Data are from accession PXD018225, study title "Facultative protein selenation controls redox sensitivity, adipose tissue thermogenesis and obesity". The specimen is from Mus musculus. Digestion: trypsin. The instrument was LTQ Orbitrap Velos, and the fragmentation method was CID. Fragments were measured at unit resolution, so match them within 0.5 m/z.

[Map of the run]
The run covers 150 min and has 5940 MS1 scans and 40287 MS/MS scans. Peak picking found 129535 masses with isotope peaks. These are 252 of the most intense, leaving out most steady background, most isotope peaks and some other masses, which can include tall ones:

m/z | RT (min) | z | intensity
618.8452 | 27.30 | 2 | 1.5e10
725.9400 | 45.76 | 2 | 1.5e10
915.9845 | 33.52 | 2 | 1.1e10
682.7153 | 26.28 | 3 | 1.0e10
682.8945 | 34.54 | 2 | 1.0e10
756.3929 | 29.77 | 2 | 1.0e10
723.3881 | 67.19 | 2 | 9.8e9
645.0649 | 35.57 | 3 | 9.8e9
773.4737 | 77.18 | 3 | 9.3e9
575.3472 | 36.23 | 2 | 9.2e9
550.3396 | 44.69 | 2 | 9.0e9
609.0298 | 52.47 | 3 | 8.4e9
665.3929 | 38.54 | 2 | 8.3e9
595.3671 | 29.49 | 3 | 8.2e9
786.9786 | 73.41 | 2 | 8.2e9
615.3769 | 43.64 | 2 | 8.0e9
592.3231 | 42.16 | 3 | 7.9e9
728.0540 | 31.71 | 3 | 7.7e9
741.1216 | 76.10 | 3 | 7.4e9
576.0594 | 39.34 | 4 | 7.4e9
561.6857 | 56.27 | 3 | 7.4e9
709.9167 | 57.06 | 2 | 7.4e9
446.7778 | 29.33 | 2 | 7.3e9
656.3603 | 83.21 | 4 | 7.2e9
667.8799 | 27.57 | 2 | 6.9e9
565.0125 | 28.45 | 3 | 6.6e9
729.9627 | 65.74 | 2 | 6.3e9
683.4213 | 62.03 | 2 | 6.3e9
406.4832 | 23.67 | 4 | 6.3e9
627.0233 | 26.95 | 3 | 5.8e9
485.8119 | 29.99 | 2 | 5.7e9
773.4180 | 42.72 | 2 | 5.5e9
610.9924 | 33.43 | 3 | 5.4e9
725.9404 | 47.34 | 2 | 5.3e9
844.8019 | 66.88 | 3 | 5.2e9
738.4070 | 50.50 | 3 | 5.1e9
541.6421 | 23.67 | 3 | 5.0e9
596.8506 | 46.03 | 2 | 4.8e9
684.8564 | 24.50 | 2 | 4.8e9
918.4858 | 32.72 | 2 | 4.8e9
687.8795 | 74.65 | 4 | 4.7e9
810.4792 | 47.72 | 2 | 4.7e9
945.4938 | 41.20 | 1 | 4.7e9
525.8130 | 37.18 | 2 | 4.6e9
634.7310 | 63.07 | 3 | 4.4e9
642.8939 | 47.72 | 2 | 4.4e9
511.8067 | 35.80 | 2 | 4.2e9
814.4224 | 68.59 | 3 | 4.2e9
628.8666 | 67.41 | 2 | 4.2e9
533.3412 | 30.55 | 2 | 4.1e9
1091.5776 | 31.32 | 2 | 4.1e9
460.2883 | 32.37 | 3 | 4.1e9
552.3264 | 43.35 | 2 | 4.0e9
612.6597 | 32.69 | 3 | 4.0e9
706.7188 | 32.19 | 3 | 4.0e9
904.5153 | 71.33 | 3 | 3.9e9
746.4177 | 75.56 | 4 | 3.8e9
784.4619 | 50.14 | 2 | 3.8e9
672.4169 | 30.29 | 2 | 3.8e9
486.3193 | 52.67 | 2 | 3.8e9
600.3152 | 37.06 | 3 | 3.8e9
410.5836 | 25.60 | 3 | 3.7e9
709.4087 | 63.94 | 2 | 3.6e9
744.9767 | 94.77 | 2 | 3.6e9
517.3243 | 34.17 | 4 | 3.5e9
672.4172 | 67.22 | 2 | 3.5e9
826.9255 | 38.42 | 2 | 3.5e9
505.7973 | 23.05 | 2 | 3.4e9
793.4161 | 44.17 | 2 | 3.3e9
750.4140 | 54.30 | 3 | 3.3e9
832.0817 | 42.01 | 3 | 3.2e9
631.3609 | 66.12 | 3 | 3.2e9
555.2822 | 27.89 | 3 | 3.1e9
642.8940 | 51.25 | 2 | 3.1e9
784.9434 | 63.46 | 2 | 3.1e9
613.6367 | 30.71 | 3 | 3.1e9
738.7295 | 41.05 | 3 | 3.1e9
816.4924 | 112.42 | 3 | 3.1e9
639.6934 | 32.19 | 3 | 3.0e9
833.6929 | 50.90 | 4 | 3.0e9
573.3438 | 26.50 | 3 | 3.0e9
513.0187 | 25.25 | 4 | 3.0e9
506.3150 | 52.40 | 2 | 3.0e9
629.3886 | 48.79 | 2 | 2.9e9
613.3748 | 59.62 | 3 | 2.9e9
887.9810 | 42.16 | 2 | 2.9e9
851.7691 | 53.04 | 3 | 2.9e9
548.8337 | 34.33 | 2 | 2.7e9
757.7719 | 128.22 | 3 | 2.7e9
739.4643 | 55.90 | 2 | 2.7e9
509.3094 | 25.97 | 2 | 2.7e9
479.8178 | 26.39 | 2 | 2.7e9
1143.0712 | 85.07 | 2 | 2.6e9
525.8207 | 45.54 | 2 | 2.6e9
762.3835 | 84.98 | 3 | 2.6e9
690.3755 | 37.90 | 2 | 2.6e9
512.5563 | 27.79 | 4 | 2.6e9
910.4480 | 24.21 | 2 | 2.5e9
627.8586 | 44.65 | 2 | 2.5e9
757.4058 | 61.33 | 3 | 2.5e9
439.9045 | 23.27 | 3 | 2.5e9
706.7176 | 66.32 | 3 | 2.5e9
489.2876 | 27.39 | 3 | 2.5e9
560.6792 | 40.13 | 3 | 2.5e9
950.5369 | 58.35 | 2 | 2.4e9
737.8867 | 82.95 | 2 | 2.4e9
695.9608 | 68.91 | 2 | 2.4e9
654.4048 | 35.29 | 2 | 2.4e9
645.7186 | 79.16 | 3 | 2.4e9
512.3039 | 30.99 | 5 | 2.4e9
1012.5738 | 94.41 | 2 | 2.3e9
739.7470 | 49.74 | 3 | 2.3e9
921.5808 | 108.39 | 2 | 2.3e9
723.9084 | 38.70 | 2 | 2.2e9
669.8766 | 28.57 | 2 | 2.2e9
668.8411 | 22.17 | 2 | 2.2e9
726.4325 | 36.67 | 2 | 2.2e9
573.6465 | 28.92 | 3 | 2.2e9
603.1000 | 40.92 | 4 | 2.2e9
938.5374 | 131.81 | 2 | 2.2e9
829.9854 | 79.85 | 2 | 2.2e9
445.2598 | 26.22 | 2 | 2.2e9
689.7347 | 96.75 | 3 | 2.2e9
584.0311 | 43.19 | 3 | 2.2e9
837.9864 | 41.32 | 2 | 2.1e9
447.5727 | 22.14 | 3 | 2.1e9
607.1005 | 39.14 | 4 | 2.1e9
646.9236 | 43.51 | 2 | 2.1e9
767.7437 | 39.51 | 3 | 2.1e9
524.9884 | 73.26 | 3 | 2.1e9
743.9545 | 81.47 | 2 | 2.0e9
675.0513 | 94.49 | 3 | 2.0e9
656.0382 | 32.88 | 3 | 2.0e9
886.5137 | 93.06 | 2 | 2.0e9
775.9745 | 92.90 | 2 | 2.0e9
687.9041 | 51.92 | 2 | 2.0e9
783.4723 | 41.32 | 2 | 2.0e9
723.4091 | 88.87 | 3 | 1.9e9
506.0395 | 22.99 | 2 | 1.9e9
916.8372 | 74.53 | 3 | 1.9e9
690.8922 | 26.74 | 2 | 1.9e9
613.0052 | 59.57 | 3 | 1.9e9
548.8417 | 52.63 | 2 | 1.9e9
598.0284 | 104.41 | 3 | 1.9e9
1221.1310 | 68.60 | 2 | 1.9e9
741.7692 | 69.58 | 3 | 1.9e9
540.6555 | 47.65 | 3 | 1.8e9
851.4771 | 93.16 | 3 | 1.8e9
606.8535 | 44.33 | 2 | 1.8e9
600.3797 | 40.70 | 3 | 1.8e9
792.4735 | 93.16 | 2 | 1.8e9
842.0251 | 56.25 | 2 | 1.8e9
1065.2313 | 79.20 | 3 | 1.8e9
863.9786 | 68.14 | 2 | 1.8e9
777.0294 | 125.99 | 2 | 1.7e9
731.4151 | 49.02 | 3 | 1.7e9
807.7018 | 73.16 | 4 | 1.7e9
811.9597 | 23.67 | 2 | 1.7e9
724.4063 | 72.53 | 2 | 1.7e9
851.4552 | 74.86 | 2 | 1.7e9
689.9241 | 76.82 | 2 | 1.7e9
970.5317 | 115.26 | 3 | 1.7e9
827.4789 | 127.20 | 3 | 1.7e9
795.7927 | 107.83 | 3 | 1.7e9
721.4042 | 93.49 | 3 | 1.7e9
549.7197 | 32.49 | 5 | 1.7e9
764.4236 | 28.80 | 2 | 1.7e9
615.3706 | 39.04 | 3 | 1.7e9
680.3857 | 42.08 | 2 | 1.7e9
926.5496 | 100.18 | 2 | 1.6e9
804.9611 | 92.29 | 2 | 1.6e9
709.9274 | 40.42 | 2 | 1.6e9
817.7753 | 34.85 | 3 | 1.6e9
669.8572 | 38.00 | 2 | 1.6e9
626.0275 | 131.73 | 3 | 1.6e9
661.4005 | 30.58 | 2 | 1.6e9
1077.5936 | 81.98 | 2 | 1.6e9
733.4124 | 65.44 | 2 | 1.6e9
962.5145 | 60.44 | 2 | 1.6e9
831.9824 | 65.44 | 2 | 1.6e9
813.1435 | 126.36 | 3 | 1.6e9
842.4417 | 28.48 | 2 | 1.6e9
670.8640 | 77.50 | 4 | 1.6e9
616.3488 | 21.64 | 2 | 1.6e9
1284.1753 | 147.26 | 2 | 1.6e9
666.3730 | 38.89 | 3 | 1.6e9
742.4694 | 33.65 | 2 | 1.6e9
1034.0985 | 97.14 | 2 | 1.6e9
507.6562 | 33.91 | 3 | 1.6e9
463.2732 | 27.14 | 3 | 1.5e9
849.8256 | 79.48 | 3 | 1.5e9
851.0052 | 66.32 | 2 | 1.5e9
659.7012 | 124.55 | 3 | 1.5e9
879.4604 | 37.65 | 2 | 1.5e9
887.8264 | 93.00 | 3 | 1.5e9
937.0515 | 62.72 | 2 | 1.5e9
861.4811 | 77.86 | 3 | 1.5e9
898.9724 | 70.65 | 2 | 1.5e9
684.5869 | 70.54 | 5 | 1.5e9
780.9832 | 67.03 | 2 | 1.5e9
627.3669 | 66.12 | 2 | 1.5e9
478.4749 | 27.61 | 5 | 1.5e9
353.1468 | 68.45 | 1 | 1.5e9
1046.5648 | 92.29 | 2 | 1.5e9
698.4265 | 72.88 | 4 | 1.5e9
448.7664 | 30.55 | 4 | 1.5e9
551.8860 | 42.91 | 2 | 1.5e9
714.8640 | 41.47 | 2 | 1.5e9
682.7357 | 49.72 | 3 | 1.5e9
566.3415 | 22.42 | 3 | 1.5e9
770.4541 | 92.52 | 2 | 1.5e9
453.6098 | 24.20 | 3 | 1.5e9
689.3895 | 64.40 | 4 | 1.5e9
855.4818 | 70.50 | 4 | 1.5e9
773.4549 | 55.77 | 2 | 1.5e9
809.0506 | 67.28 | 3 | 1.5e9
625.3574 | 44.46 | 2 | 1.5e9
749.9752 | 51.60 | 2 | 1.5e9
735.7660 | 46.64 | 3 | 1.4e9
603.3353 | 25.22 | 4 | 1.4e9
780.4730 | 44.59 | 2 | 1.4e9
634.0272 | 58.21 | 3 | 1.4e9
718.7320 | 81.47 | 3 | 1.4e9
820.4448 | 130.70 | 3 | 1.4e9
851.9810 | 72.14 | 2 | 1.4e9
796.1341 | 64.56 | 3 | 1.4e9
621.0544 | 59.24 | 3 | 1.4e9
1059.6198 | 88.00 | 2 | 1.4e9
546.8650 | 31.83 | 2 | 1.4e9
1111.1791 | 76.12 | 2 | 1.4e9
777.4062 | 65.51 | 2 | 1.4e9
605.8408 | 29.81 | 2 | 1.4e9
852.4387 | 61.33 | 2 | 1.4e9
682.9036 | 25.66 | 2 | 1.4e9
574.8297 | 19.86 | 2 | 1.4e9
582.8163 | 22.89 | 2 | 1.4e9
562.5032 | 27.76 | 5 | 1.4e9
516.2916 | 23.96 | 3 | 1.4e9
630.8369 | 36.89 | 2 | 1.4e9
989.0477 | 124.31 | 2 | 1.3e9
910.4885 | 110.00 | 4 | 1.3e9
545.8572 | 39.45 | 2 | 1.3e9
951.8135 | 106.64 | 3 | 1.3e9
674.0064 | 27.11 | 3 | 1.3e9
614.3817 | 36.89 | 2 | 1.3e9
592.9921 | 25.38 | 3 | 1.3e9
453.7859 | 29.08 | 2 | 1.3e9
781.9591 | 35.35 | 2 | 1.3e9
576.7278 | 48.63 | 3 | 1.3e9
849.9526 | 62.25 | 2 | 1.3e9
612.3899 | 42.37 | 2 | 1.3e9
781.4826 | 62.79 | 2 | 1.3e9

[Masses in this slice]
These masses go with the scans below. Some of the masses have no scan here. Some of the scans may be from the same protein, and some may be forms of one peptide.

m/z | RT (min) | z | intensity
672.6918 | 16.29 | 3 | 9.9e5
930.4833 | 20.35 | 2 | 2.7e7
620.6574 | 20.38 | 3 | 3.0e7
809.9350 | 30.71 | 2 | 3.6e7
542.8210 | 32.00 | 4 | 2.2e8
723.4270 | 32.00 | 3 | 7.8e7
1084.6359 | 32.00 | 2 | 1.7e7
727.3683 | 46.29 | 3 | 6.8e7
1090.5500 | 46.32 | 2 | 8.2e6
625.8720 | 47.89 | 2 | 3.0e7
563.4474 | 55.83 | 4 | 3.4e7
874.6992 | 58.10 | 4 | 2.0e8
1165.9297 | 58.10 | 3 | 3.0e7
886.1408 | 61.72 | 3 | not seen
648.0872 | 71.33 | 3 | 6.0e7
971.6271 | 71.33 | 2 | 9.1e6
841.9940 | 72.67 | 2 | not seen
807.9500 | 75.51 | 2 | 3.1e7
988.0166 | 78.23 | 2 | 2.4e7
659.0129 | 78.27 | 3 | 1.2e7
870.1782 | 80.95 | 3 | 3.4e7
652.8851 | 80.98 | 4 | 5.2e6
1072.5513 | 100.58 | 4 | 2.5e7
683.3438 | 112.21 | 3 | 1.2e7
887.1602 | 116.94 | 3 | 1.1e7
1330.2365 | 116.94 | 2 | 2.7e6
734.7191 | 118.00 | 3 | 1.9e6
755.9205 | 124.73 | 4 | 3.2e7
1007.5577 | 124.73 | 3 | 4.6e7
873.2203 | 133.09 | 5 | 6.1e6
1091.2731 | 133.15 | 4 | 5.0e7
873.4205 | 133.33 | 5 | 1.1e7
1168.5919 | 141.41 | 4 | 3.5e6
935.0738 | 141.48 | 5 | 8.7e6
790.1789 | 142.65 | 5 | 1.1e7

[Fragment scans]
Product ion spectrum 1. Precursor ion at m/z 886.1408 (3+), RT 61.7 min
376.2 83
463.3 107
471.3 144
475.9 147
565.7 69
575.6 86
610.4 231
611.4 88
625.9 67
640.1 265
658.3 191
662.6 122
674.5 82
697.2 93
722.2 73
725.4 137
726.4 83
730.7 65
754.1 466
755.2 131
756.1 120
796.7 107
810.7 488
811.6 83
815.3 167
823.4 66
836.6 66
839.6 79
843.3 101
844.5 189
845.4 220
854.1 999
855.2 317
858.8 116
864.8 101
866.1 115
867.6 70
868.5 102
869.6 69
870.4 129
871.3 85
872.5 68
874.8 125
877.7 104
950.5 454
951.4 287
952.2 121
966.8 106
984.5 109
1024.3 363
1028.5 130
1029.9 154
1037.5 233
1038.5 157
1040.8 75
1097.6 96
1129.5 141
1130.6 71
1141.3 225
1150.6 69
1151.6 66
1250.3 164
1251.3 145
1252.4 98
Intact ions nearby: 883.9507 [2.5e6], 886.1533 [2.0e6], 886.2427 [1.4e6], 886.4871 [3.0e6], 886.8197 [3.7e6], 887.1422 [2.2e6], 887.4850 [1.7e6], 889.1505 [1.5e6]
Assignments:
| m/z | ion |
|---|---|
| 376.2 | y1 |
| 463.3 | y2 |
| 475.9 | y6^2 |
| 575.6 | b7^2 or y8^2 |
| 610.4 | y3 |
| 611.4 | y3 13C |
| 640.1 | b8^2 |
| 658.3 | b2 |
| 725.4 | y4 |
| 726.4 | y4 13C |
| 754.1 | b9^2 or y10^2 |
| 810.7 | b10^2 |
| 854.1 | b11^2 |
| 950.5 | y6 |
| 951.4 | y6 13C |
| 966.8 | b13^2 |
| 1024.3 | b14^2 |
| 1037.5 | y7 |
| 1038.5 | y7 13C |
| 1097.6 | b15^2 |
| 1141.3 | b16^2 |
| 1150.6 | y8 |
Sequence: [TMT6plex]-AK[TMT6plex]EFGASEC[Nethylmaleimide]ISPQDFSK[TMT6plex] [secure]
Protein: Alcohol dehydrogenase class-3 (Adh5, P28474)

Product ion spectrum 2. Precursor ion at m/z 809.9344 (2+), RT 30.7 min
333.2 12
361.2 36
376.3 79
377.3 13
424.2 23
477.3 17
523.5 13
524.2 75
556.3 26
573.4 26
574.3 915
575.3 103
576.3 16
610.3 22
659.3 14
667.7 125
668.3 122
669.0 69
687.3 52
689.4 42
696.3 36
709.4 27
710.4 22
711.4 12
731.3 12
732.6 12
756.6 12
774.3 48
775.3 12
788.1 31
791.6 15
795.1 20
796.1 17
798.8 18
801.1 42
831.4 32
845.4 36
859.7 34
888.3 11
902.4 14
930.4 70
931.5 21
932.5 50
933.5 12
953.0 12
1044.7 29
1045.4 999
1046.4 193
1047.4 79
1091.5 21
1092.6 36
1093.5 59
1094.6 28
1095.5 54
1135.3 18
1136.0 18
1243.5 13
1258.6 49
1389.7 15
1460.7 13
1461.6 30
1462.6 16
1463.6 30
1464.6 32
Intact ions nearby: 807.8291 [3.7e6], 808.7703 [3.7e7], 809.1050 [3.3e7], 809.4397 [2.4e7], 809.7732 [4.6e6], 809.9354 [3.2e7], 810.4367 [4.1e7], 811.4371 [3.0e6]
Assignments:
| m/z | ion |
|---|---|
| 333.2 | a1 |
| 361.2 | b1 |
| 376.3 | y1 |
| 377.3 | y1 13C |
| 477.3 | y2 |
| 524.2 | b2 |
| 556.3 | y3-18 |
| 574.3 | y3 |
| 575.3 | y3 13C |
| 687.3 | b3 |
| 689.4 | y4 |
| 774.3 | b4 |
| 775.3 | b4 13C |
| 801.1 | p-18^2 |
| 831.4 | b5 |
| 845.4 | y6 |
| 930.4 | b6 |
| 931.5 | b6 13C |
| 932.5 | y7 |
| 933.5 | y7 13C |
| 1045.4 | b7 |
| 1046.4 | b7 13C |
| 1095.5 | y8 |
| 1243.5 | b9 |
| 1258.6 | y9 |
Sequence: [TMT6plex]-MYYSGVDPTK[TMT6plex] [secure]
Protein: Ceruloplasmin (Cp, Q61147)

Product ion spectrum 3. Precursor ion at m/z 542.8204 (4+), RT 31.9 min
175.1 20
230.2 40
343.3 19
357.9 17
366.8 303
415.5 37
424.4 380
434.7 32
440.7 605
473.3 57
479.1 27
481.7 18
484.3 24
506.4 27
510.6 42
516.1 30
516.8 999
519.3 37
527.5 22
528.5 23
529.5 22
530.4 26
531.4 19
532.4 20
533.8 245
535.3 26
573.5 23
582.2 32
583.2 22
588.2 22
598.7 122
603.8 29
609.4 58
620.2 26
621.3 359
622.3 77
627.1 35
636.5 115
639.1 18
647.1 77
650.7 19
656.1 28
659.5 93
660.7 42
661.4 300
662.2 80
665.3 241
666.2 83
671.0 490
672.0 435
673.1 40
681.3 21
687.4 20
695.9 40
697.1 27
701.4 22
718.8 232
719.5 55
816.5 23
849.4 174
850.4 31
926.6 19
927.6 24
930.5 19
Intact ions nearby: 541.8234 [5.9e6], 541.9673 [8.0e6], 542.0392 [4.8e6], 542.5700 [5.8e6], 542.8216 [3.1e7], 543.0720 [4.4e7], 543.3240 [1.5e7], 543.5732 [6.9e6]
Assignments:
| m/z | ion |
|---|---|
| 175.1 | y1 |
| 366.8 | y4^2 |
| 424.4 | y5^2 |
| 440.7 | y7^3 |
| 506.4 | b2 |
| 516.8 | y9^3 |
| 598.7 | b9^3 |
| 621.3 | b3 |
| 622.3 | b3 13C |
| 636.5 | b10^3 |
| 659.5 | b11-18^3 |
| 661.4 | b7^2 |
| 718.8 | b8^2 |
| 849.4 | b5 |
| 850.4 | b5 13C |
Sequence: [TMT6plex]-LYDLDK[TMT6plex]DDK[TMT6plex]ISR [secure]
Protein: Calcineurin B homologous protein 1 (Chp1, P61022)

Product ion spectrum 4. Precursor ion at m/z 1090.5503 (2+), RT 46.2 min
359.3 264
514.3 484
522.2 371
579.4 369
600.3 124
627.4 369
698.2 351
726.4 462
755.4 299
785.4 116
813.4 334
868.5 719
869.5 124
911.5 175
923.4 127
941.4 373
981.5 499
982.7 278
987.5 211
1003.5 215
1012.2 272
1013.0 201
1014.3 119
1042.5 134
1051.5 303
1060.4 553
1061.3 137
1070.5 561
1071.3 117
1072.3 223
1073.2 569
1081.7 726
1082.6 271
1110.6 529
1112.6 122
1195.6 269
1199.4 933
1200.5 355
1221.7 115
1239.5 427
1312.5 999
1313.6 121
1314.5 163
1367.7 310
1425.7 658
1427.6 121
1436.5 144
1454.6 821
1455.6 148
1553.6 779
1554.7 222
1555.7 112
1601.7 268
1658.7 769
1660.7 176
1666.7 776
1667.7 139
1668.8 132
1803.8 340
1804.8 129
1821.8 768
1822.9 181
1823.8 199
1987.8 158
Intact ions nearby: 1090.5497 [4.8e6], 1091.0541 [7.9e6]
Assignments:
| m/z | ion |
|---|---|
| 359.3 | b1 |
| 514.3 | y4 |
| 522.2 | b2 |
| 579.4 | b3 |
| 627.4 | y5 |
| 726.4 | b4 |
| 755.4 | y6 |
| 785.4 | a5 |
| 813.4 | b5 |
| 868.5 | y7 |
| 869.5 | y7 13C |
| 911.5 | y15^2 |
| 923.4 | b6-18 |
| 941.4 | b6 |
| 981.5 | y8 |
| 982.7 | y8 13C |
| 1003.5 | b15^2 |
| 1042.5 | a7 |
| 1070.5 | b7 |
| 1071.3 | b7 13C |
| 1081.7 | p-18^2 |
| 1110.6 | y9 |
| 1199.4 | b8 |
| 1200.5 | b8 13C |
| 1221.7 | y10-18 |
| 1239.5 | y10 |
| 1312.5 | b9 |
| 1313.6 | b9 13C |
| 1367.7 | y11 |
| 1425.7 | b10 |
| 1436.5 | y12-18 |
| 1454.6 | y12 |
| 1455.6 | y12 13C |
| 1553.6 | b11 |
| 1554.7 | b11 13C |
| 1601.7 | y13 |
| 1658.7 | y14 |
| 1666.7 | b12 |
| 1667.7 | b12 13C |
| 1803.8 | b13 |
| 1804.8 | b13 13C |
| 1821.8 | y15 |
| 1822.9 | y15 13C |
| 1987.8 | b15-18 |
Sequence: [TMT6plex]-EYGFSQEEILQLHSDR [secure]
Protein: Alpha-methylacyl-CoA racemase (Amacr, O09174)

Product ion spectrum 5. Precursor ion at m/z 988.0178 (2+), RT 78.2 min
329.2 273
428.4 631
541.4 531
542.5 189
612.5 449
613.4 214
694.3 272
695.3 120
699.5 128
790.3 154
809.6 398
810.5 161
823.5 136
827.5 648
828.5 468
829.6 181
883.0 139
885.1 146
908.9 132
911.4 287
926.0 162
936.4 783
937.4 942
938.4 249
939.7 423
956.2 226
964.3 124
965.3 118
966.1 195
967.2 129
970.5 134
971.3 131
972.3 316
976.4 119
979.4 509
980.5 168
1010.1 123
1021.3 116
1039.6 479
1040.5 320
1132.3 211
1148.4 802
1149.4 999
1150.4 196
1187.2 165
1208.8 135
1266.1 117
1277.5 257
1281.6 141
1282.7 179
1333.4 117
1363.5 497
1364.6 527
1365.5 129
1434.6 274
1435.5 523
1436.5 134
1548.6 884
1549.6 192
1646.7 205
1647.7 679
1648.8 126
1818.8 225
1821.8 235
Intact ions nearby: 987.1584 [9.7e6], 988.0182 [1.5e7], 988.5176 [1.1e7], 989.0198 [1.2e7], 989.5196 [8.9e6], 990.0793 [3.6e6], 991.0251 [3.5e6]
Assignments:
| m/z | ion |
|---|---|
| 329.2 | b1 |
| 428.4 | b2 |
| 541.4 | b3 |
| 542.5 | b3 13C |
| 612.5 | b4 |
| 613.4 | b4 13C |
| 694.3 | y5 |
| 695.3 | y5 13C |
| 699.5 | b5 |
| 809.6 | b6-18 |
| 827.5 | b6 |
| 936.4 | y7 |
| 1039.6 | b8 |
| 1040.5 | b8 13C |
| 1148.4 | y9 |
| 1281.6 | b10 |
| 1363.5 | y11 |
| 1364.6 | y11 13C |
| 1434.6 | y12 |
| 1646.7 | y14 |
Sequence: [TMT6plex]-VVLASQPDLEC[Nethylmaleimide]GFSR [secure]
Protein: Cleavage and polyadenylation specificity factor subunit 2 (Cpsf2, O35218)

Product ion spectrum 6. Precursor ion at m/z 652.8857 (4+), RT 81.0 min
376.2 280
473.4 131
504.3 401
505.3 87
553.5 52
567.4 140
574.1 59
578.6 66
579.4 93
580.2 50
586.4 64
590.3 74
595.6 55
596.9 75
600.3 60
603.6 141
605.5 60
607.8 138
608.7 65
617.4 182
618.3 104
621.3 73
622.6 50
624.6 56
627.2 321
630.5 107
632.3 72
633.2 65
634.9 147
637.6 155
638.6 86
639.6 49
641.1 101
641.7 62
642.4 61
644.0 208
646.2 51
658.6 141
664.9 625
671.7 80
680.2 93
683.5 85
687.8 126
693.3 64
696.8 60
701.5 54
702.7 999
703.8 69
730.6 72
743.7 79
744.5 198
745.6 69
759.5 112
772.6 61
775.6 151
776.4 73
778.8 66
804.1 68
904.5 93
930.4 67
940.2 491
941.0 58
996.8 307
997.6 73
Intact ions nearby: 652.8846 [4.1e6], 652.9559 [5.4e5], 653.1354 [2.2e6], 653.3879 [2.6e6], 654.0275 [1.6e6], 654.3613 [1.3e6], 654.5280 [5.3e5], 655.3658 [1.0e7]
Assignments:
| m/z | ion |
|---|---|
| 376.2 | y1 |
| 504.3 | y2 |
| 505.3 | y2 13C |
| 617.4 | y3 |
| 658.6 | b7^2 |
| 730.6 | y4 |
| 775.6 | b9^2 |
| 804.1 | b10^2 |
| 904.5 | b13^2 |
| 940.2 | b14^2 |
| 996.8 | b15^2 |
Sequence: [TMT6plex]-K[TMT6plex]WSIENVSFGSGGALLQK[TMT6plex] [secure]
Protein: Nicotinamide phosphoribosyltransferase (Nampt, Q99KQ4)

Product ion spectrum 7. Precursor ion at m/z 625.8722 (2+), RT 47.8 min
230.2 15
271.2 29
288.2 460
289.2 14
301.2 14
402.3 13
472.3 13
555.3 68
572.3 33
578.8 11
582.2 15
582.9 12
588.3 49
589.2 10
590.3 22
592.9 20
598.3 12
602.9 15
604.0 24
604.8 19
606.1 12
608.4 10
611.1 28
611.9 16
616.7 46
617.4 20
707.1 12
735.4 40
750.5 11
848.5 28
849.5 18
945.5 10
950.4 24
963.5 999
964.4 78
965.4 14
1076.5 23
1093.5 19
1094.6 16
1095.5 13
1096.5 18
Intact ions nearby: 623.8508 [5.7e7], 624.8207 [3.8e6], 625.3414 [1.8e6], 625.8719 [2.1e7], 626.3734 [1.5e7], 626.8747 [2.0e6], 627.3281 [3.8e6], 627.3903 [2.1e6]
Assignments:
| m/z | ion |
|---|---|
| 271.2 | y2-17 |
| 288.2 | y2 |
| 555.3 | b4-17 |
| 572.3 | b4 |
| 616.7 | p-18^2 |
| 735.4 | b5 |
| 848.5 | b6 |
| 950.4 | y8 |
| 963.5 | b7 |
| 964.4 | b7 13C |
| 1076.5 | b8 |
Sequence: [TMT6plex]-ATGLYLDLR [secure]
Protein: EGF domain-specific O-linked N-acetylglucosamine transferase (Eogt, Q8BYW9)

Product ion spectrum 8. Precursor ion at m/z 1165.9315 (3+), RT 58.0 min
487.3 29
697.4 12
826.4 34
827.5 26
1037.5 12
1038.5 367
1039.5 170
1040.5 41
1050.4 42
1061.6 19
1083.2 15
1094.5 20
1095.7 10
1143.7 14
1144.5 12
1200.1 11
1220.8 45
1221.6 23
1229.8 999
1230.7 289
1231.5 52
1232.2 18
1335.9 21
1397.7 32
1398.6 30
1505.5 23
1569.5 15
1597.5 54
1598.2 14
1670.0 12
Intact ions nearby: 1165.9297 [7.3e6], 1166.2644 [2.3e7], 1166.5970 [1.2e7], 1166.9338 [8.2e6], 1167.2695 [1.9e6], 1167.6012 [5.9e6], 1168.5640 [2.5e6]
Assignments:
| m/z | ion |
|---|---|
| 487.3 | b3 |
| 697.4 | b5 |
| 826.4 | b6 |
| 1038.5 | b8 |
| 1050.4 | b15^2 |
| 1220.8 | y19-18^2 |
| 1229.8 | y19^2 |
| 1335.9 | y21^2 |
| 1397.7 | y12 |
| 1398.6 | y12 13C |
| 1505.5 | y24^2 |
| 1597.5 | b24^2 |
Sequence: [TMT6plex]-EGAPIEPDPPVSHWK[TMT6plex]PEAVQYYEDGAR [probable]
Protein: Serine/threonine-protein phosphatase PGAM5, mitochondrial (Pgam5, Q8BX10)

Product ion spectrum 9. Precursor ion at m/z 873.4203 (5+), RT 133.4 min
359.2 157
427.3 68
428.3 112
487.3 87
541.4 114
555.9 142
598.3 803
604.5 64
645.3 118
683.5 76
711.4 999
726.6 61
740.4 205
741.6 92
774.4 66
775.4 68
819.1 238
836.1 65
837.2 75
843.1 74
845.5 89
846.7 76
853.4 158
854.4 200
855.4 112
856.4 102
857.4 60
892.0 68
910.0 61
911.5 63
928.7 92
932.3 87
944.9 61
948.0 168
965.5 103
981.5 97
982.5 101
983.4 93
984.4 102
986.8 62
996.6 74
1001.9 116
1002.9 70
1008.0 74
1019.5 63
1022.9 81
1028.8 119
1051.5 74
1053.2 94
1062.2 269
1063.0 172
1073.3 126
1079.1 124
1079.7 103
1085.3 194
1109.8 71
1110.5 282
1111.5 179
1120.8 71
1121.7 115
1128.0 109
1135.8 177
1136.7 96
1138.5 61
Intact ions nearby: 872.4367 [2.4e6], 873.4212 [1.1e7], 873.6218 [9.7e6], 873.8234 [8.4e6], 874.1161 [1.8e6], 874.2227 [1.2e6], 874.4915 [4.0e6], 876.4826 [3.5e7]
Assignments:
| m/z | ion |
|---|---|
| 359.2 | y3 |
| 487.3 | y4 |
| 645.3 | y6 |
| 740.4 | b4 |
| 774.4 | y7 |
| 845.5 | y8 |
| 853.4 | b5 |
| 948.0 | y19^2 |
| 981.5 | b6 |
| 1019.5 | y10 |
| 1062.2 | y22^2 |
| 1110.5 | b7 |
| 1111.5 | b7 13C |
| 1135.8 | y23^2 |
Sequence: [TMT6plex]-MYTDIQEPMLNAAQEQFGGNPFASLVSSSSSAEGTQPSR as its M+1 isotope [probable]
Protein: Ubiquilin-1 (Ubqln1, Q8R317)

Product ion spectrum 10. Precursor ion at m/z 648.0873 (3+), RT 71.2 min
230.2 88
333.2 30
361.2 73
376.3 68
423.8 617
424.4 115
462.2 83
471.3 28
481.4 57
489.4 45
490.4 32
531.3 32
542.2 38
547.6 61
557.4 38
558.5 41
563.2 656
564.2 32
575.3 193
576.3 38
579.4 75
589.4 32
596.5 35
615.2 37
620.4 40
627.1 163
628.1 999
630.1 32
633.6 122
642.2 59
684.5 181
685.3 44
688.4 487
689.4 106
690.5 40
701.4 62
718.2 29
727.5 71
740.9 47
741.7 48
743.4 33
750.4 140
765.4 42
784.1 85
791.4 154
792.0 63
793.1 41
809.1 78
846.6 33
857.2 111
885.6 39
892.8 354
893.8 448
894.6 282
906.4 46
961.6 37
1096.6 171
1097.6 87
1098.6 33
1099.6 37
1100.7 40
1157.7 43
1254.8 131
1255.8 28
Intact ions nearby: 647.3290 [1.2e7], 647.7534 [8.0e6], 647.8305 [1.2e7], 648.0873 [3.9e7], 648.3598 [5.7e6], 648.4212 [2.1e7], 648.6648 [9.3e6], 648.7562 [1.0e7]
Assignments:
| m/z | ion |
|---|---|
| 333.2 | a1 |
| 361.2 | b1 |
| 376.3 | y1 |
| 423.8 | y3^2 |
| 462.2 | b2 |
| 481.4 | y4^2 |
| 489.4 | y2 |
| 557.4 | b3-18 |
| 575.3 | b3 |
| 576.3 | b3 13C |
| 579.4 | y6^2 |
| 628.1 | y7^2 |
| 684.5 | y8^2 |
| 688.4 | b4 |
| 689.4 | b4 13C |
| 727.5 | b9^2 |
| 784.1 | b10^2 |
| 791.4 | y10^2 |
| 846.6 | y3 |
| 961.6 | y4 |
| 1096.6 | b8 |
| 1097.6 | b8 13C |
| 1157.7 | y6 |
| 1254.8 | y7 |
| 1255.8 | y7 13C |
Sequence: [TMT6plex]-MTILPPVDK[TMT6plex]LK[TMT6plex] [secure]
Protein: Alanine aminotransferase 2 (Gpt2, Q8BGT5)

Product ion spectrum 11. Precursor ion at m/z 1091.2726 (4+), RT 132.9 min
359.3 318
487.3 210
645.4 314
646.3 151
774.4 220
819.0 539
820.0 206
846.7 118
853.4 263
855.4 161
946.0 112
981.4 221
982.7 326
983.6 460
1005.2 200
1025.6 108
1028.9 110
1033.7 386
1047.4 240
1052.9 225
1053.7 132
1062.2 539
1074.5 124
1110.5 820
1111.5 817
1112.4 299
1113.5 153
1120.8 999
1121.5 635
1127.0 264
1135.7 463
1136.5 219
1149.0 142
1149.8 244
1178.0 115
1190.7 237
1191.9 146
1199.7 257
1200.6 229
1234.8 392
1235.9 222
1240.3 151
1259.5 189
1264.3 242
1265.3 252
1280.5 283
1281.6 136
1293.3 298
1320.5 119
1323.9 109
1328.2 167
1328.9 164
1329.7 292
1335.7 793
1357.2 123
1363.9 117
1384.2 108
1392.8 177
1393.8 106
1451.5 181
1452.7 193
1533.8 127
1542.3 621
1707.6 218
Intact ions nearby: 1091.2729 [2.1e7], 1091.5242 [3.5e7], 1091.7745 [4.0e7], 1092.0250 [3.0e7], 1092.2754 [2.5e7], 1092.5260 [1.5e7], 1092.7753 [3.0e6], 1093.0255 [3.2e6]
Assignments:
| m/z | ion |
|---|---|
| 359.3 | y3 |
| 487.3 | y4 |
| 645.4 | y6 |
| 646.3 | y6 13C |
| 774.4 | y7 |
| 819.0 | b12^2 |
| 853.4 | b5 |
| 981.4 | b6 |
| 1005.2 | y20^2 |
| 1033.7 | y21^2 |
| 1052.9 | y22-18^2 |
| 1062.2 | y22^2 |
| 1110.5 | b7 |
| 1135.7 | y23^2 |
| 1149.0 | b18^2 |
| 1178.0 | b19^2 |
| 1199.7 | y24^2 |
| 1234.8 | b20^2 |
| 1264.3 | y25^2 |
| 1280.5 | y13 |
| 1281.6 | y13 13C |
| 1320.5 | b9-18 |
| 1328.2 | y26^2 |
| 1363.9 | y27^2 |
Sequence: [TMT6plex]-MYTDIQEPMLNAAQEQFGGNPFASLVSSSSSAEGTQPSR [probable]
Protein: Ubiquilin-1 (Ubqln1, Q8R317)

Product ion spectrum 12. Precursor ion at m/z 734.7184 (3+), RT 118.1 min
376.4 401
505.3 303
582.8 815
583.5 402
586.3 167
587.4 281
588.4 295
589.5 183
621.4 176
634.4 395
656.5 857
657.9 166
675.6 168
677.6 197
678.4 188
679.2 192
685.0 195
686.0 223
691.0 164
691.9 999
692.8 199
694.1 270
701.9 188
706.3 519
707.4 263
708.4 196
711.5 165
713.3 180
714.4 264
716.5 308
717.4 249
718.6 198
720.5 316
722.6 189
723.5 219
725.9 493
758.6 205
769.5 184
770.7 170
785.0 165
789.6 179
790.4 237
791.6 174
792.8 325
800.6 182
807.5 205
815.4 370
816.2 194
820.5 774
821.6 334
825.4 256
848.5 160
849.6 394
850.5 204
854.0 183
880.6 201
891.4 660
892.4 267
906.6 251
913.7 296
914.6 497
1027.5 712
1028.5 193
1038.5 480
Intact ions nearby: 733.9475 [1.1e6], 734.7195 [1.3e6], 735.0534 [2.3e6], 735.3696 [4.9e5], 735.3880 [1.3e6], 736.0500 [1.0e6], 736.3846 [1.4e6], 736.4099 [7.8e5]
Assignments:
| m/z | ion |
|---|---|
| 376.4 | y1 |
| 505.3 | y2 |
| 582.8 | b7^2 |
| 588.4 | y7^2 |
| 634.4 | y3 |
| 656.5 | b8^2 |
| 691.9 | b9^2 |
| 785.0 | b10^2 |
| 815.4 | b4 |
| 816.2 | b4 13C |
| 820.5 | y4 |
| 821.6 | y4 13C |
| 849.6 | b11^2 |
| 891.4 | y5 |
| 892.4 | y5 13C |
| 1027.5 | b6 |
| 1028.5 | b6 13C |
| 1038.5 | y6 |
Sequence: [TMT6plex]-C[Nethylmaleimide]IEDVIHFAWEEK[TMT6plex] [secure]
Protein: Alanine aminotransferase 2 (Gpt2, Q8BGT5)

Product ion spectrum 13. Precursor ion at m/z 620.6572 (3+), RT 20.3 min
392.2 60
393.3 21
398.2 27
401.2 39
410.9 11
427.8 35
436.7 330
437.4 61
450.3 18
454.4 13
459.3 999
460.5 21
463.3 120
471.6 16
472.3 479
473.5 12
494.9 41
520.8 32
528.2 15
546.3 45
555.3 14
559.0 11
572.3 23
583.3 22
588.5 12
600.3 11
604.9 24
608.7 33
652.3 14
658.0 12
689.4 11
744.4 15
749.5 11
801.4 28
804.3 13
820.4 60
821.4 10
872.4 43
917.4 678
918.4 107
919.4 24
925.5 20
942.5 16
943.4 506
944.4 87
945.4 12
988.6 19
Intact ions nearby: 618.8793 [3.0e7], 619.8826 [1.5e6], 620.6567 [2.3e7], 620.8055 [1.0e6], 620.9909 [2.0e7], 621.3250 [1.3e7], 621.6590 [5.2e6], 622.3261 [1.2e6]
Assignments:
| m/z | ion |
|---|---|
| 436.7 | b7^2 |
| 459.3 | y9^2 |
| 463.3 | b8-18^2 |
| 472.3 | b8^2 |
| 494.9 | y10^2 |
| 520.8 | b9^2 |
| 546.3 | b3 |
| 604.9 | b11^2 |
| 801.4 | b6 |
| 820.4 | y8 |
| 821.4 | y8 13C |
| 872.4 | b7 |
| 917.4 | y9 |
| 918.4 | y9 13C |
| 943.4 | b8 |
| 944.4 | b8 13C |
Sequence: [TMT6plex]-NTTPTGAAPPAGMTSTR [probable]
Protein: Microtubule-associated protein 4 (Map4, P27546)

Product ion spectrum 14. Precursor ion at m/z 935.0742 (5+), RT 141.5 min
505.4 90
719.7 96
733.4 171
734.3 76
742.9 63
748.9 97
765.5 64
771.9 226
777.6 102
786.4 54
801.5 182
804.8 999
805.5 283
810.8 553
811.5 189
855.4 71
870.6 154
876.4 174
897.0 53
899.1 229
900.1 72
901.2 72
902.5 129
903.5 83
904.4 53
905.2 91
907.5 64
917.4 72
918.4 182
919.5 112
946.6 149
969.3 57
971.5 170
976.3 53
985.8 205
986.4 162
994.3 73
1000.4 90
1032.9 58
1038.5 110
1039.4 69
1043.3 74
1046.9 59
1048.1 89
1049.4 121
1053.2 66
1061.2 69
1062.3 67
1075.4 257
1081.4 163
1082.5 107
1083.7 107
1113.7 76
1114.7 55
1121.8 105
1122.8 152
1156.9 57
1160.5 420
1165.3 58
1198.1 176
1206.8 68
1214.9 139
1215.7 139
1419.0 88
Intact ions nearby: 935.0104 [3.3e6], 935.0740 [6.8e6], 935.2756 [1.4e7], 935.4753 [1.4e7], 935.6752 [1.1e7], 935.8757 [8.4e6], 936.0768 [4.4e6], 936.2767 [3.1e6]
Assignments:
| m/z | ion |
|---|---|
| 505.4 | y2 |
| 733.4 | y3 |
| 734.3 | y3 13C |
| 786.4 | y4-18 |
| 810.8 | b17^3 |
| 918.4 | y5 |
| 919.5 | y5 13C |
| 1038.5 | b24^3 |
| 1081.4 | y6 |
| 1082.5 | y6 13C |
| 1214.9 | y19^2 or b17^2 |
Sequence: [TMT6plex]-DHEK[TMT6plex]DAFEHIVTQFSSVPVSVVSDSYDIYNAC[Nethylmaleimide]EK[TMT6plex] [probable]
Protein: Nicotinamide phosphoribosyltransferase (Nampt, Q99KQ4)

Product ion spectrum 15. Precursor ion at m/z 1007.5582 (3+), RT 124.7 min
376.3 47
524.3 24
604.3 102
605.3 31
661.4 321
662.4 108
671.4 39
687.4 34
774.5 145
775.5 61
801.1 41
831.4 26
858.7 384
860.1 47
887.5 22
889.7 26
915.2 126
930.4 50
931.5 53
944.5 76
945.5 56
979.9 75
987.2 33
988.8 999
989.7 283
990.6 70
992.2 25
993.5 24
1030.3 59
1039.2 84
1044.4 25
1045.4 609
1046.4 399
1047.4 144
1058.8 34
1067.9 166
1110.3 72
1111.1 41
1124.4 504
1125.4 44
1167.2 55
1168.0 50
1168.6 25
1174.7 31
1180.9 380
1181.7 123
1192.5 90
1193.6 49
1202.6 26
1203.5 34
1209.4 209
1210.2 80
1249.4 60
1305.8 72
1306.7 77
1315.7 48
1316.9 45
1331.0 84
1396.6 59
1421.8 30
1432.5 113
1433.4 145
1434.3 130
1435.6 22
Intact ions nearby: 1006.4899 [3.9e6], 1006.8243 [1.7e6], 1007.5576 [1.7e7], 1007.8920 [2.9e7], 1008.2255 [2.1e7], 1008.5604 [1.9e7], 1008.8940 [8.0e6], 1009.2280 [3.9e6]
Relative to scan 2, the neutral mass is about 1401.80 Da heavier. Shared peaks include scan 2's b2, b3, b5, b6, b7 and y1.
Assignments:
| m/z | ion |
|---|---|
| 376.3 | y1 |
| 524.3 | b2 |
| 604.3 | y3 |
| 605.3 | y3 13C |
| 661.4 | y4 |
| 662.4 | y4 13C |
| 687.4 | b3 |
| 774.5 | y5 |
| 775.5 | y5 13C |
| 801.1 | b10^2 |
| 831.4 | b5 |
| 858.7 | b11^2 |
| 887.5 | y6 |
| 889.7 | y12^2 |
| 915.2 | b12^2 |
| 930.4 | b6 |
| 944.5 | y7 |
| 945.5 | y7 13C |
| 988.8 | y14^2 or b13^2 |
| 1039.2 | b14^2 |
| 1045.4 | b7 |
| 1046.4 | b7 13C |
| 1067.9 | b15^2 |
| 1124.4 | y17^2 or b16^2 |
| 1174.7 | y9-18 |
| 1180.9 | b17^2 |
| 1192.5 | y9 |
| 1193.6 | y9 13C |
| 1209.4 | b18^2 |
| 1305.8 | y10 |
| 1331.0 | y20^2 |
Sequence: [TMT6plex]-MYYSGVDPTK[TMT6plex]DIFTGLIGPMK[TMT6plex] [secure]
Protein: Ceruloplasmin (Cp, Q61147)

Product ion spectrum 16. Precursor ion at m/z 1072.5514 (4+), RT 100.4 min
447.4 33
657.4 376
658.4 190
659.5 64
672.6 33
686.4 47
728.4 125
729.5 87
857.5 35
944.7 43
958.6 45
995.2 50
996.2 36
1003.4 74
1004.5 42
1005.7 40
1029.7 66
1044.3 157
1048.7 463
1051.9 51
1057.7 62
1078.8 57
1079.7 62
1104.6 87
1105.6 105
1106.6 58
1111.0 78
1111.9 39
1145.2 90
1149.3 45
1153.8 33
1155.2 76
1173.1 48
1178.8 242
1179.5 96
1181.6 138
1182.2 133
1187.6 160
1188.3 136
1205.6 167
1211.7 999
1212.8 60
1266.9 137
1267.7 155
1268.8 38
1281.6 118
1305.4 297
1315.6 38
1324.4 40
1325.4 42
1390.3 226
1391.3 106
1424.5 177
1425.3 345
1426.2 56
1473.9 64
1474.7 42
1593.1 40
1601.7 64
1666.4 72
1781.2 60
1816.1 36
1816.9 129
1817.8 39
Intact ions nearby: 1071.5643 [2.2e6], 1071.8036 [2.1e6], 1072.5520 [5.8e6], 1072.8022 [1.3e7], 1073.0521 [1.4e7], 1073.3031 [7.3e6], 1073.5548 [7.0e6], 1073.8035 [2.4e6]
Assignments:
| m/z | ion |
|---|---|
| 447.4 | y2 |
| 657.4 | y4 |
| 728.4 | y5 |
| 857.5 | y6 |
| 958.6 | y7 |
| 995.2 | b16^2 |
| 1003.4 | b7 |
| 1004.5 | b7 13C |
| 1104.6 | b8 |
| 1266.9 | b19^2 |
| 1324.4 | b20^2 |
| 1424.5 | b22-98^2 |
Sequence: [TMT6plex]-VAEFNNVTPLSEEEVTSVK[TMT6plex]DMS[Phospho]PSAETEAPLAK[TMT6plex] [favoured] or [TMT6plex]-VAEFNNVTPLSEEEVTSVK[TMT6plex]DMSPS[Phospho]AETEAPLAK[TMT6plex] [outside chance]
The peaks do not settle the modification site.
Protein: Microtubule-associated protein 4 (Map4, P27546), if the peptide is right

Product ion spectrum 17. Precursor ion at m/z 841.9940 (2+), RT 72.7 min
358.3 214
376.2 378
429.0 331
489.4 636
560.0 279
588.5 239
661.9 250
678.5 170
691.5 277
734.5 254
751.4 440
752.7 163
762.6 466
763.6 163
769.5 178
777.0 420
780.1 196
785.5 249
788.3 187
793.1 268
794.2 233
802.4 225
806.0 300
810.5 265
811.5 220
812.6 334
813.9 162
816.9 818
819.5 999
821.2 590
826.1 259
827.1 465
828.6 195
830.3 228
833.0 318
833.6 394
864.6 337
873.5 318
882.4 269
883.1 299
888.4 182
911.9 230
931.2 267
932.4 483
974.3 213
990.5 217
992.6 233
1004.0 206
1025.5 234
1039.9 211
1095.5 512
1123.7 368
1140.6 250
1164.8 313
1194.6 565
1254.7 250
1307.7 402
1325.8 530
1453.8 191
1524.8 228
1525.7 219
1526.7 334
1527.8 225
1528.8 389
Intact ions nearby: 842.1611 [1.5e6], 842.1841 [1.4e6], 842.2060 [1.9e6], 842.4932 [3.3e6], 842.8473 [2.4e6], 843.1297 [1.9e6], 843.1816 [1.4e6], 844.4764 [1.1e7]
Assignments:
| m/z | ion |
|---|---|
| 358.3 | b1 |
| 376.2 | y1 |
| 489.4 | y2 |
| 588.5 | y3 |
| 691.5 | b4 |
| 734.5 | y4-17 |
| 751.4 | y4 |
| 802.4 | b5-17 |
| 819.5 | b5 |
| 833.0 | p-18^2 |
| 864.6 | y5 |
| 932.4 | b6 |
| 992.6 | y6 |
| 1095.5 | b7 |
| 1123.7 | y7 |
| 1194.6 | b8 |
| 1254.7 | y8 |
| 1307.7 | b9 |
| 1325.8 | y9 |
Sequence: [TMT6plex]-QAMMQLYVLK[TMT6plex] [secure]
Protein: Striatin-interacting protein 1 (Strip1, Q8C079)

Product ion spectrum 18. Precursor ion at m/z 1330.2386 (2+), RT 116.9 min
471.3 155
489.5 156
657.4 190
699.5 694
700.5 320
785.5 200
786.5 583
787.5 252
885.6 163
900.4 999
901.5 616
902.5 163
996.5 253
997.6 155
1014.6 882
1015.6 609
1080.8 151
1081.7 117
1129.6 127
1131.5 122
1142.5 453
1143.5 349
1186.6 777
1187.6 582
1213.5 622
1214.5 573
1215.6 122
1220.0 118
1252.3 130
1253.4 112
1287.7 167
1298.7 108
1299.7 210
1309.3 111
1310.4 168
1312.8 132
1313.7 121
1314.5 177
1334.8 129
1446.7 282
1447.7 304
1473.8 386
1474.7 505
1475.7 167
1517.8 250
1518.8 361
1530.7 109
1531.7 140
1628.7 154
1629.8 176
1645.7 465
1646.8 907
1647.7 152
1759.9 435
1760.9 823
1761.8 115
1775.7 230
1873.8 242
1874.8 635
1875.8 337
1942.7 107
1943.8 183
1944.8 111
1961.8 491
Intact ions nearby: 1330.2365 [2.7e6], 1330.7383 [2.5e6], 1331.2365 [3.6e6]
Assignments:
| m/z | ion |
|---|---|
| 471.3 | b2 |
| 657.4 | b3 |
| 699.5 | y4 |
| 700.5 | y4 13C |
| 785.5 | b4 |
| 786.5 | y5 |
| 787.5 | y5 13C |
| 885.6 | y6 |
| 900.4 | b5 |
| 901.5 | b5 13C |
| 996.5 | y7-18 or b6-18 |
| 1014.6 | y7 |
| 1015.6 | y7 13C |
| 1129.6 | y8 |
| 1142.5 | b7 |
| 1143.5 | b7 13C |
| 1186.6 | y9 |
| 1187.6 | y9 13C |
| 1213.5 | b8 |
| 1214.5 | b8 13C |
| 1446.7 | y11 |
| 1447.7 | y11 13C |
| 1473.8 | b10 |
| 1517.8 | y12 |
| 1530.7 | b11 |
| 1628.7 | b12-17 |
| 1629.8 | b12-17 13C |
| 1645.7 | b12 or y13 |
| 1759.9 | y14 |
| 1873.8 | b14 |
| 1874.8 | y15 |
| 1875.8 | y15 13C |
| 1943.8 | b15-17 |
| 1944.8 | b15-17 13C |
Sequence: [TMT6plex]-QIWQDNQALFGDEVSPLLK[TMT6plex] [secure]
Protein: Negative elongation factor B (Nelfb, Q8C4Y3)

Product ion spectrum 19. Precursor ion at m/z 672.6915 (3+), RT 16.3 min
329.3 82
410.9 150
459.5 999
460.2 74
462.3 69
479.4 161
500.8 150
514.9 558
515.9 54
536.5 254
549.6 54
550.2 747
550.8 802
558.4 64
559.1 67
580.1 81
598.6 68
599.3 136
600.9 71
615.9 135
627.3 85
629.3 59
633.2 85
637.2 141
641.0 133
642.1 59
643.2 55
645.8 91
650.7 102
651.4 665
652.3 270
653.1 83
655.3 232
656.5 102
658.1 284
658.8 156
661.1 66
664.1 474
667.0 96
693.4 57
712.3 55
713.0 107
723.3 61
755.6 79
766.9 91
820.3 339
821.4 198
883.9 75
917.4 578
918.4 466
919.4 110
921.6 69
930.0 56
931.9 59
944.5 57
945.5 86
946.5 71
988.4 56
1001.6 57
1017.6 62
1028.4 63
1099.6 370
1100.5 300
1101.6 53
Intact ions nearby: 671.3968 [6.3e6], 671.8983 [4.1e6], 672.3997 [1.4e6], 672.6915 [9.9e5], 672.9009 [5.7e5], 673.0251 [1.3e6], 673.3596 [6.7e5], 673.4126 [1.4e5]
Against scan 13, this peptide measures about 156.10 Da heavier. The peaks in common include that scan's y8, y9 and y9^2. Shifted by that mass, divided by the ion's charge: scan 13's b7^2 to 514.9 (b8^2 here), b8 to 1099.6 (b9 here), b8^2 to 550.2 (b9^2 here), b9^2 to 599.3 (b10^2 here).
Assignments:
| m/z | ion |
|---|---|
| 410.9 | y8^2 |
| 459.5 | y9^2 |
| 479.4 | b7^2 |
| 514.9 | b8^2 |
| 550.2 | b9^2 |
| 599.3 | b10^2 |
| 652.3 | y6 |
| 653.1 | y6 13C |
| 658.1 | y14^2 |
| 667.0 | p-18^3 |
| 723.3 | y7 |
| 820.3 | y8 |
| 821.4 | y8 13C |
| 917.4 | y9 |
| 921.6 | b17^2 |
| 988.4 | y10 |
| 1099.6 | b9 |
| 1100.5 | b9 13C |
Sequence: [TMT6plex]-RNTTPTGAAPPAGMTSTR [secure]
Protein: Microtubule-associated protein 4 (Map4, P27546)

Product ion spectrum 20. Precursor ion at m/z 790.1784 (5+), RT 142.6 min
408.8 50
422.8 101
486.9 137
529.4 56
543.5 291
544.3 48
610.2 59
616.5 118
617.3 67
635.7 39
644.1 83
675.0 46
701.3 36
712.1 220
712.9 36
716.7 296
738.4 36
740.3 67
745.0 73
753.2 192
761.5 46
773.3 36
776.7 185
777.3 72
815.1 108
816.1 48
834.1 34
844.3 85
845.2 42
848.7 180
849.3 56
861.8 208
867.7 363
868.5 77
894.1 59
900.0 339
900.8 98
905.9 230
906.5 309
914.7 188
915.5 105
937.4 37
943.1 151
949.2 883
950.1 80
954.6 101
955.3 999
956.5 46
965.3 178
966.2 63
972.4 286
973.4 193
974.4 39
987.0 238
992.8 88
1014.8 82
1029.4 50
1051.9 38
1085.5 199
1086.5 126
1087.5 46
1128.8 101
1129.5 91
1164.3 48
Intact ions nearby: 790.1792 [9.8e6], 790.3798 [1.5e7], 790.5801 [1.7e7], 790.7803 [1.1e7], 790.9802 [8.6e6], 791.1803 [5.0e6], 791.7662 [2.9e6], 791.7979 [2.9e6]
Assignments:
| m/z | ion |
|---|---|
| 616.5 | b3 |
| 776.7 | y19^3 |
| 815.1 | y20^3 |
| 844.3 | b4 |
| 845.2 | b4 13C |
| 848.7 | y21^3 |
| 867.7 | y22^3 |
| 900.0 | y23-18^3 |
| 914.7 | y15^2 |
| 955.3 | y24^3 or b5-17 |
| 965.3 | y16^2 |
| 972.4 | b5 |
| 973.4 | b5 13C |
| 992.8 | y25^3 |
| 1014.8 | y17^2 |
| 1085.5 | b6 |
| 1086.5 | b6 13C |
| 1128.8 | y18^2 |
| 1164.3 | y19^2 |
Sequence: [TMT6plex]-AEWC[Nethylmaleimide]QIFDGTDAC[Nethylmaleimide]VTPVLTFEEALHHQHNR [secure]
Protein: Alpha-methylacyl-CoA racemase (Amacr, O09174)

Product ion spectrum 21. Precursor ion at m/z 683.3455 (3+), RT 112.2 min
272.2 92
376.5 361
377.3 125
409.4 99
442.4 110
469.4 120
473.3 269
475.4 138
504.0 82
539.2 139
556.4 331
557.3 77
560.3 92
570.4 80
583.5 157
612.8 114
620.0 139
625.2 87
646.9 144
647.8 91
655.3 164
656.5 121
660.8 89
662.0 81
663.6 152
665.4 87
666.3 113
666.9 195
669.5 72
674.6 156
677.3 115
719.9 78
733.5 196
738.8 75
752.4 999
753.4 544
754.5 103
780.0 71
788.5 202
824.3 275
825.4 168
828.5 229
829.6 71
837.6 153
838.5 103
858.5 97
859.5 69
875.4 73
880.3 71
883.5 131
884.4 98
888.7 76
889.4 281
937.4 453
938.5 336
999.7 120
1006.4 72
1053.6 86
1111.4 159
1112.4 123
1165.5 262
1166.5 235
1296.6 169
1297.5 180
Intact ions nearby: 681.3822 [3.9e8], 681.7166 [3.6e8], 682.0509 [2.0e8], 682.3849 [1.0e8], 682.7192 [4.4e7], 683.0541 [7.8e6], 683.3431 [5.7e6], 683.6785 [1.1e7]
Assignments:
| m/z | ion |
|---|---|
| 272.2 | y2 |
| 376.5 | y6^2 |
| 442.4 | y7^2 |
| 539.2 | y4-17 |
| 556.4 | y8^2 or y4 |
| 583.5 | b7^2 |
| 612.8 | y9^2 |
| 655.3 | y5 |
| 677.3 | b4 |
| 752.4 | y6 |
| 753.4 | y6 13C |
| 824.3 | b5 |
| 825.4 | b5 13C |
| 883.5 | y7 |
| 889.4 | b12^2 |
| 937.4 | b6 or b13^2 |
| 1111.4 | y8 |
| 1112.4 | y8 13C |
| 1165.5 | b7 |
| 1166.5 | b7 13C |
| 1296.6 | b8 |
Sequence: [TMT6plex]-QGFDFLC[Nethylmaleimide]MPVFHPR [secure]
Protein: Protein arginine N-methyltransferase 5 (Prmt5, Q8CIG8)

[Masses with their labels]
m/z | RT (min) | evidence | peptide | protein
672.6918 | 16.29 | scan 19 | [TMT6plex]-RNTTPTGAAPPAGMTSTR | Map4
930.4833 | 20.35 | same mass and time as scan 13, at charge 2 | [TMT6plex]-NTTPTGAAPPAGMTSTR | Map4
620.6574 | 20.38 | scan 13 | [TMT6plex]-NTTPTGAAPPAGMTSTR | Map4
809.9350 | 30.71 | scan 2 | [TMT6plex]-MYYSGVDPTK[TMT6plex] | Cp
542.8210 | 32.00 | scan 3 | [TMT6plex]-LYDLDK[TMT6plex]DDK[TMT6plex]ISR | Chp1
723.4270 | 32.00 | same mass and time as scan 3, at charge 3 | [TMT6plex]-LYDLDK[TMT6plex]DDK[TMT6plex]ISR | Chp1
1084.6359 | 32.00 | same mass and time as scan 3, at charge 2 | [TMT6plex]-LYDLDK[TMT6plex]DDK[TMT6plex]ISR | Chp1
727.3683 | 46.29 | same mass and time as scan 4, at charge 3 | [TMT6plex]-EYGFSQEEILQLHSDR | Amacr
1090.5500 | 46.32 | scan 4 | [TMT6plex]-EYGFSQEEILQLHSDR | Amacr
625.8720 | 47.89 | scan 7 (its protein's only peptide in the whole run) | [TMT6plex]-ATGLYLDLR | Eogt (rests on one peptide)
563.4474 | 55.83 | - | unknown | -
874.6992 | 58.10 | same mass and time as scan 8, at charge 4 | [TMT6plex]-EGAPIEPDPPVSHWK[TMT6plex]PEAVQYYEDGAR | Pgam5
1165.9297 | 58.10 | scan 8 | [TMT6plex]-EGAPIEPDPPVSHWK[TMT6plex]PEAVQYYEDGAR | Pgam5
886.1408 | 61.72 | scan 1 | [TMT6plex]-AK[TMT6plex]EFGASEC[Nethylmaleimide]ISPQDFSK[TMT6plex] | Adh5
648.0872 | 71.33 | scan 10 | [TMT6plex]-MTILPPVDK[TMT6plex]LK[TMT6plex] | Gpt2
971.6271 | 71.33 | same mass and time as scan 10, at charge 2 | [TMT6plex]-MTILPPVDK[TMT6plex]LK[TMT6plex] | Gpt2
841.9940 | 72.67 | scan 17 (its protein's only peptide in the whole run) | [TMT6plex]-QAMMQLYVLK[TMT6plex] | Strip1 (rests on one peptide)
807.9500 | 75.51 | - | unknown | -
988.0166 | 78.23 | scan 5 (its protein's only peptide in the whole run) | [TMT6plex]-VVLASQPDLEC[Nethylmaleimide]GFSR | Cpsf2 (rests on one peptide)
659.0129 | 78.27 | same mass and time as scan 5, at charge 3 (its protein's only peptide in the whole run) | [TMT6plex]-VVLASQPDLEC[Nethylmaleimide]GFSR | Cpsf2 (rests on one peptide)
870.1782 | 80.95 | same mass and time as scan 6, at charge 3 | [TMT6plex]-K[TMT6plex]WSIENVSFGSGGALLQK[TMT6plex] | Nampt
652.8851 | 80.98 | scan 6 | [TMT6plex]-K[TMT6plex]WSIENVSFGSGGALLQK[TMT6plex] | Nampt
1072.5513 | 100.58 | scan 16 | [TMT6plex]-VAEFNNVTPLSEEEVTSVK[TMT6plex]DMS[Phospho]PSAETEAPLAK[TMT6plex] (uncertain) | Map4, if the peptide is right
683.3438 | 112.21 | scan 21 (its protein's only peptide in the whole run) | [TMT6plex]-QGFDFLC[Nethylmaleimide]MPVFHPR | Prmt5 (rests on one peptide)
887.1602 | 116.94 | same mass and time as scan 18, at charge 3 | [TMT6plex]-QIWQDNQALFGDEVSPLLK[TMT6plex] | Nelfb
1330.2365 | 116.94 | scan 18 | [TMT6plex]-QIWQDNQALFGDEVSPLLK[TMT6plex] | Nelfb
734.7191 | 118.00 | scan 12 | [TMT6plex]-C[Nethylmaleimide]IEDVIHFAWEEK[TMT6plex] | Gpt2
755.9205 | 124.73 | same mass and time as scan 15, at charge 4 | [TMT6plex]-MYYSGVDPTK[TMT6plex]DIFTGLIGPMK[TMT6plex] | Cp
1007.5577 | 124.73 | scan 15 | [TMT6plex]-MYYSGVDPTK[TMT6plex]DIFTGLIGPMK[TMT6plex] | Cp
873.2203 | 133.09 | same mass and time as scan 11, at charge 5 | [TMT6plex]-MYTDIQEPMLNAAQEQFGGNPFASLVSSSSSAEGTQPSR | Ubqln1
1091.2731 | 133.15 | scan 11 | [TMT6plex]-MYTDIQEPMLNAAQEQFGGNPFASLVSSSSSAEGTQPSR | Ubqln1
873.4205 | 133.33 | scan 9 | [TMT6plex]-MYTDIQEPMLNAAQEQFGGNPFASLVSSSSSAEGTQPSR as its M+1 isotope | Ubqln1
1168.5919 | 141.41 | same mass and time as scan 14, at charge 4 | [TMT6plex]-DHEK[TMT6plex]DAFEHIVTQFSSVPVSVVSDSYDIYNAC[Nethylmaleimide]EK[TMT6plex] | Nampt
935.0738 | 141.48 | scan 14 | [TMT6plex]-DHEK[TMT6plex]DAFEHIVTQFSSVPVSVVSDSYDIYNAC[Nethylmaleimide]EK[TMT6plex] | Nampt
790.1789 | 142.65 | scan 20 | [TMT6plex]-AEWC[Nethylmaleimide]QIFDGTDAC[Nethylmaleimide]VTPVLTFEEALHHQHNR | Amacr

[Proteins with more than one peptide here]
- Scans 2 and 15: 2 peptides of Ceruloplasmin (Cp, Q61147). These scans cover residues 533-553 of its 1061 residues.
- Scans 4 and 20: 2 peptides of Alpha-methylacyl-CoA racemase (Amacr, O09174). These scans cover residues 280-309 and 355-370 of its 381 residues.
- Scans 6 and 14: 2 peptides of Nicotinamide phosphoribosyltransferase (Nampt, Q99KQ4). These scans cover residues 256-289 and 372-389 of its 491 residues.
- Scans 10 and 12: 2 peptides of Alanine aminotransferase 2 (Gpt2, Q8BGT5). These scans cover residues 280-292 and 494-504 of its 522 residues.
- Scans 13 and 19: 2 peptides of Microtubule-associated protein 4 (Map4, P27546). These scans cover residues 844-861 of its 1125 residues. Scan 16 may belong here too.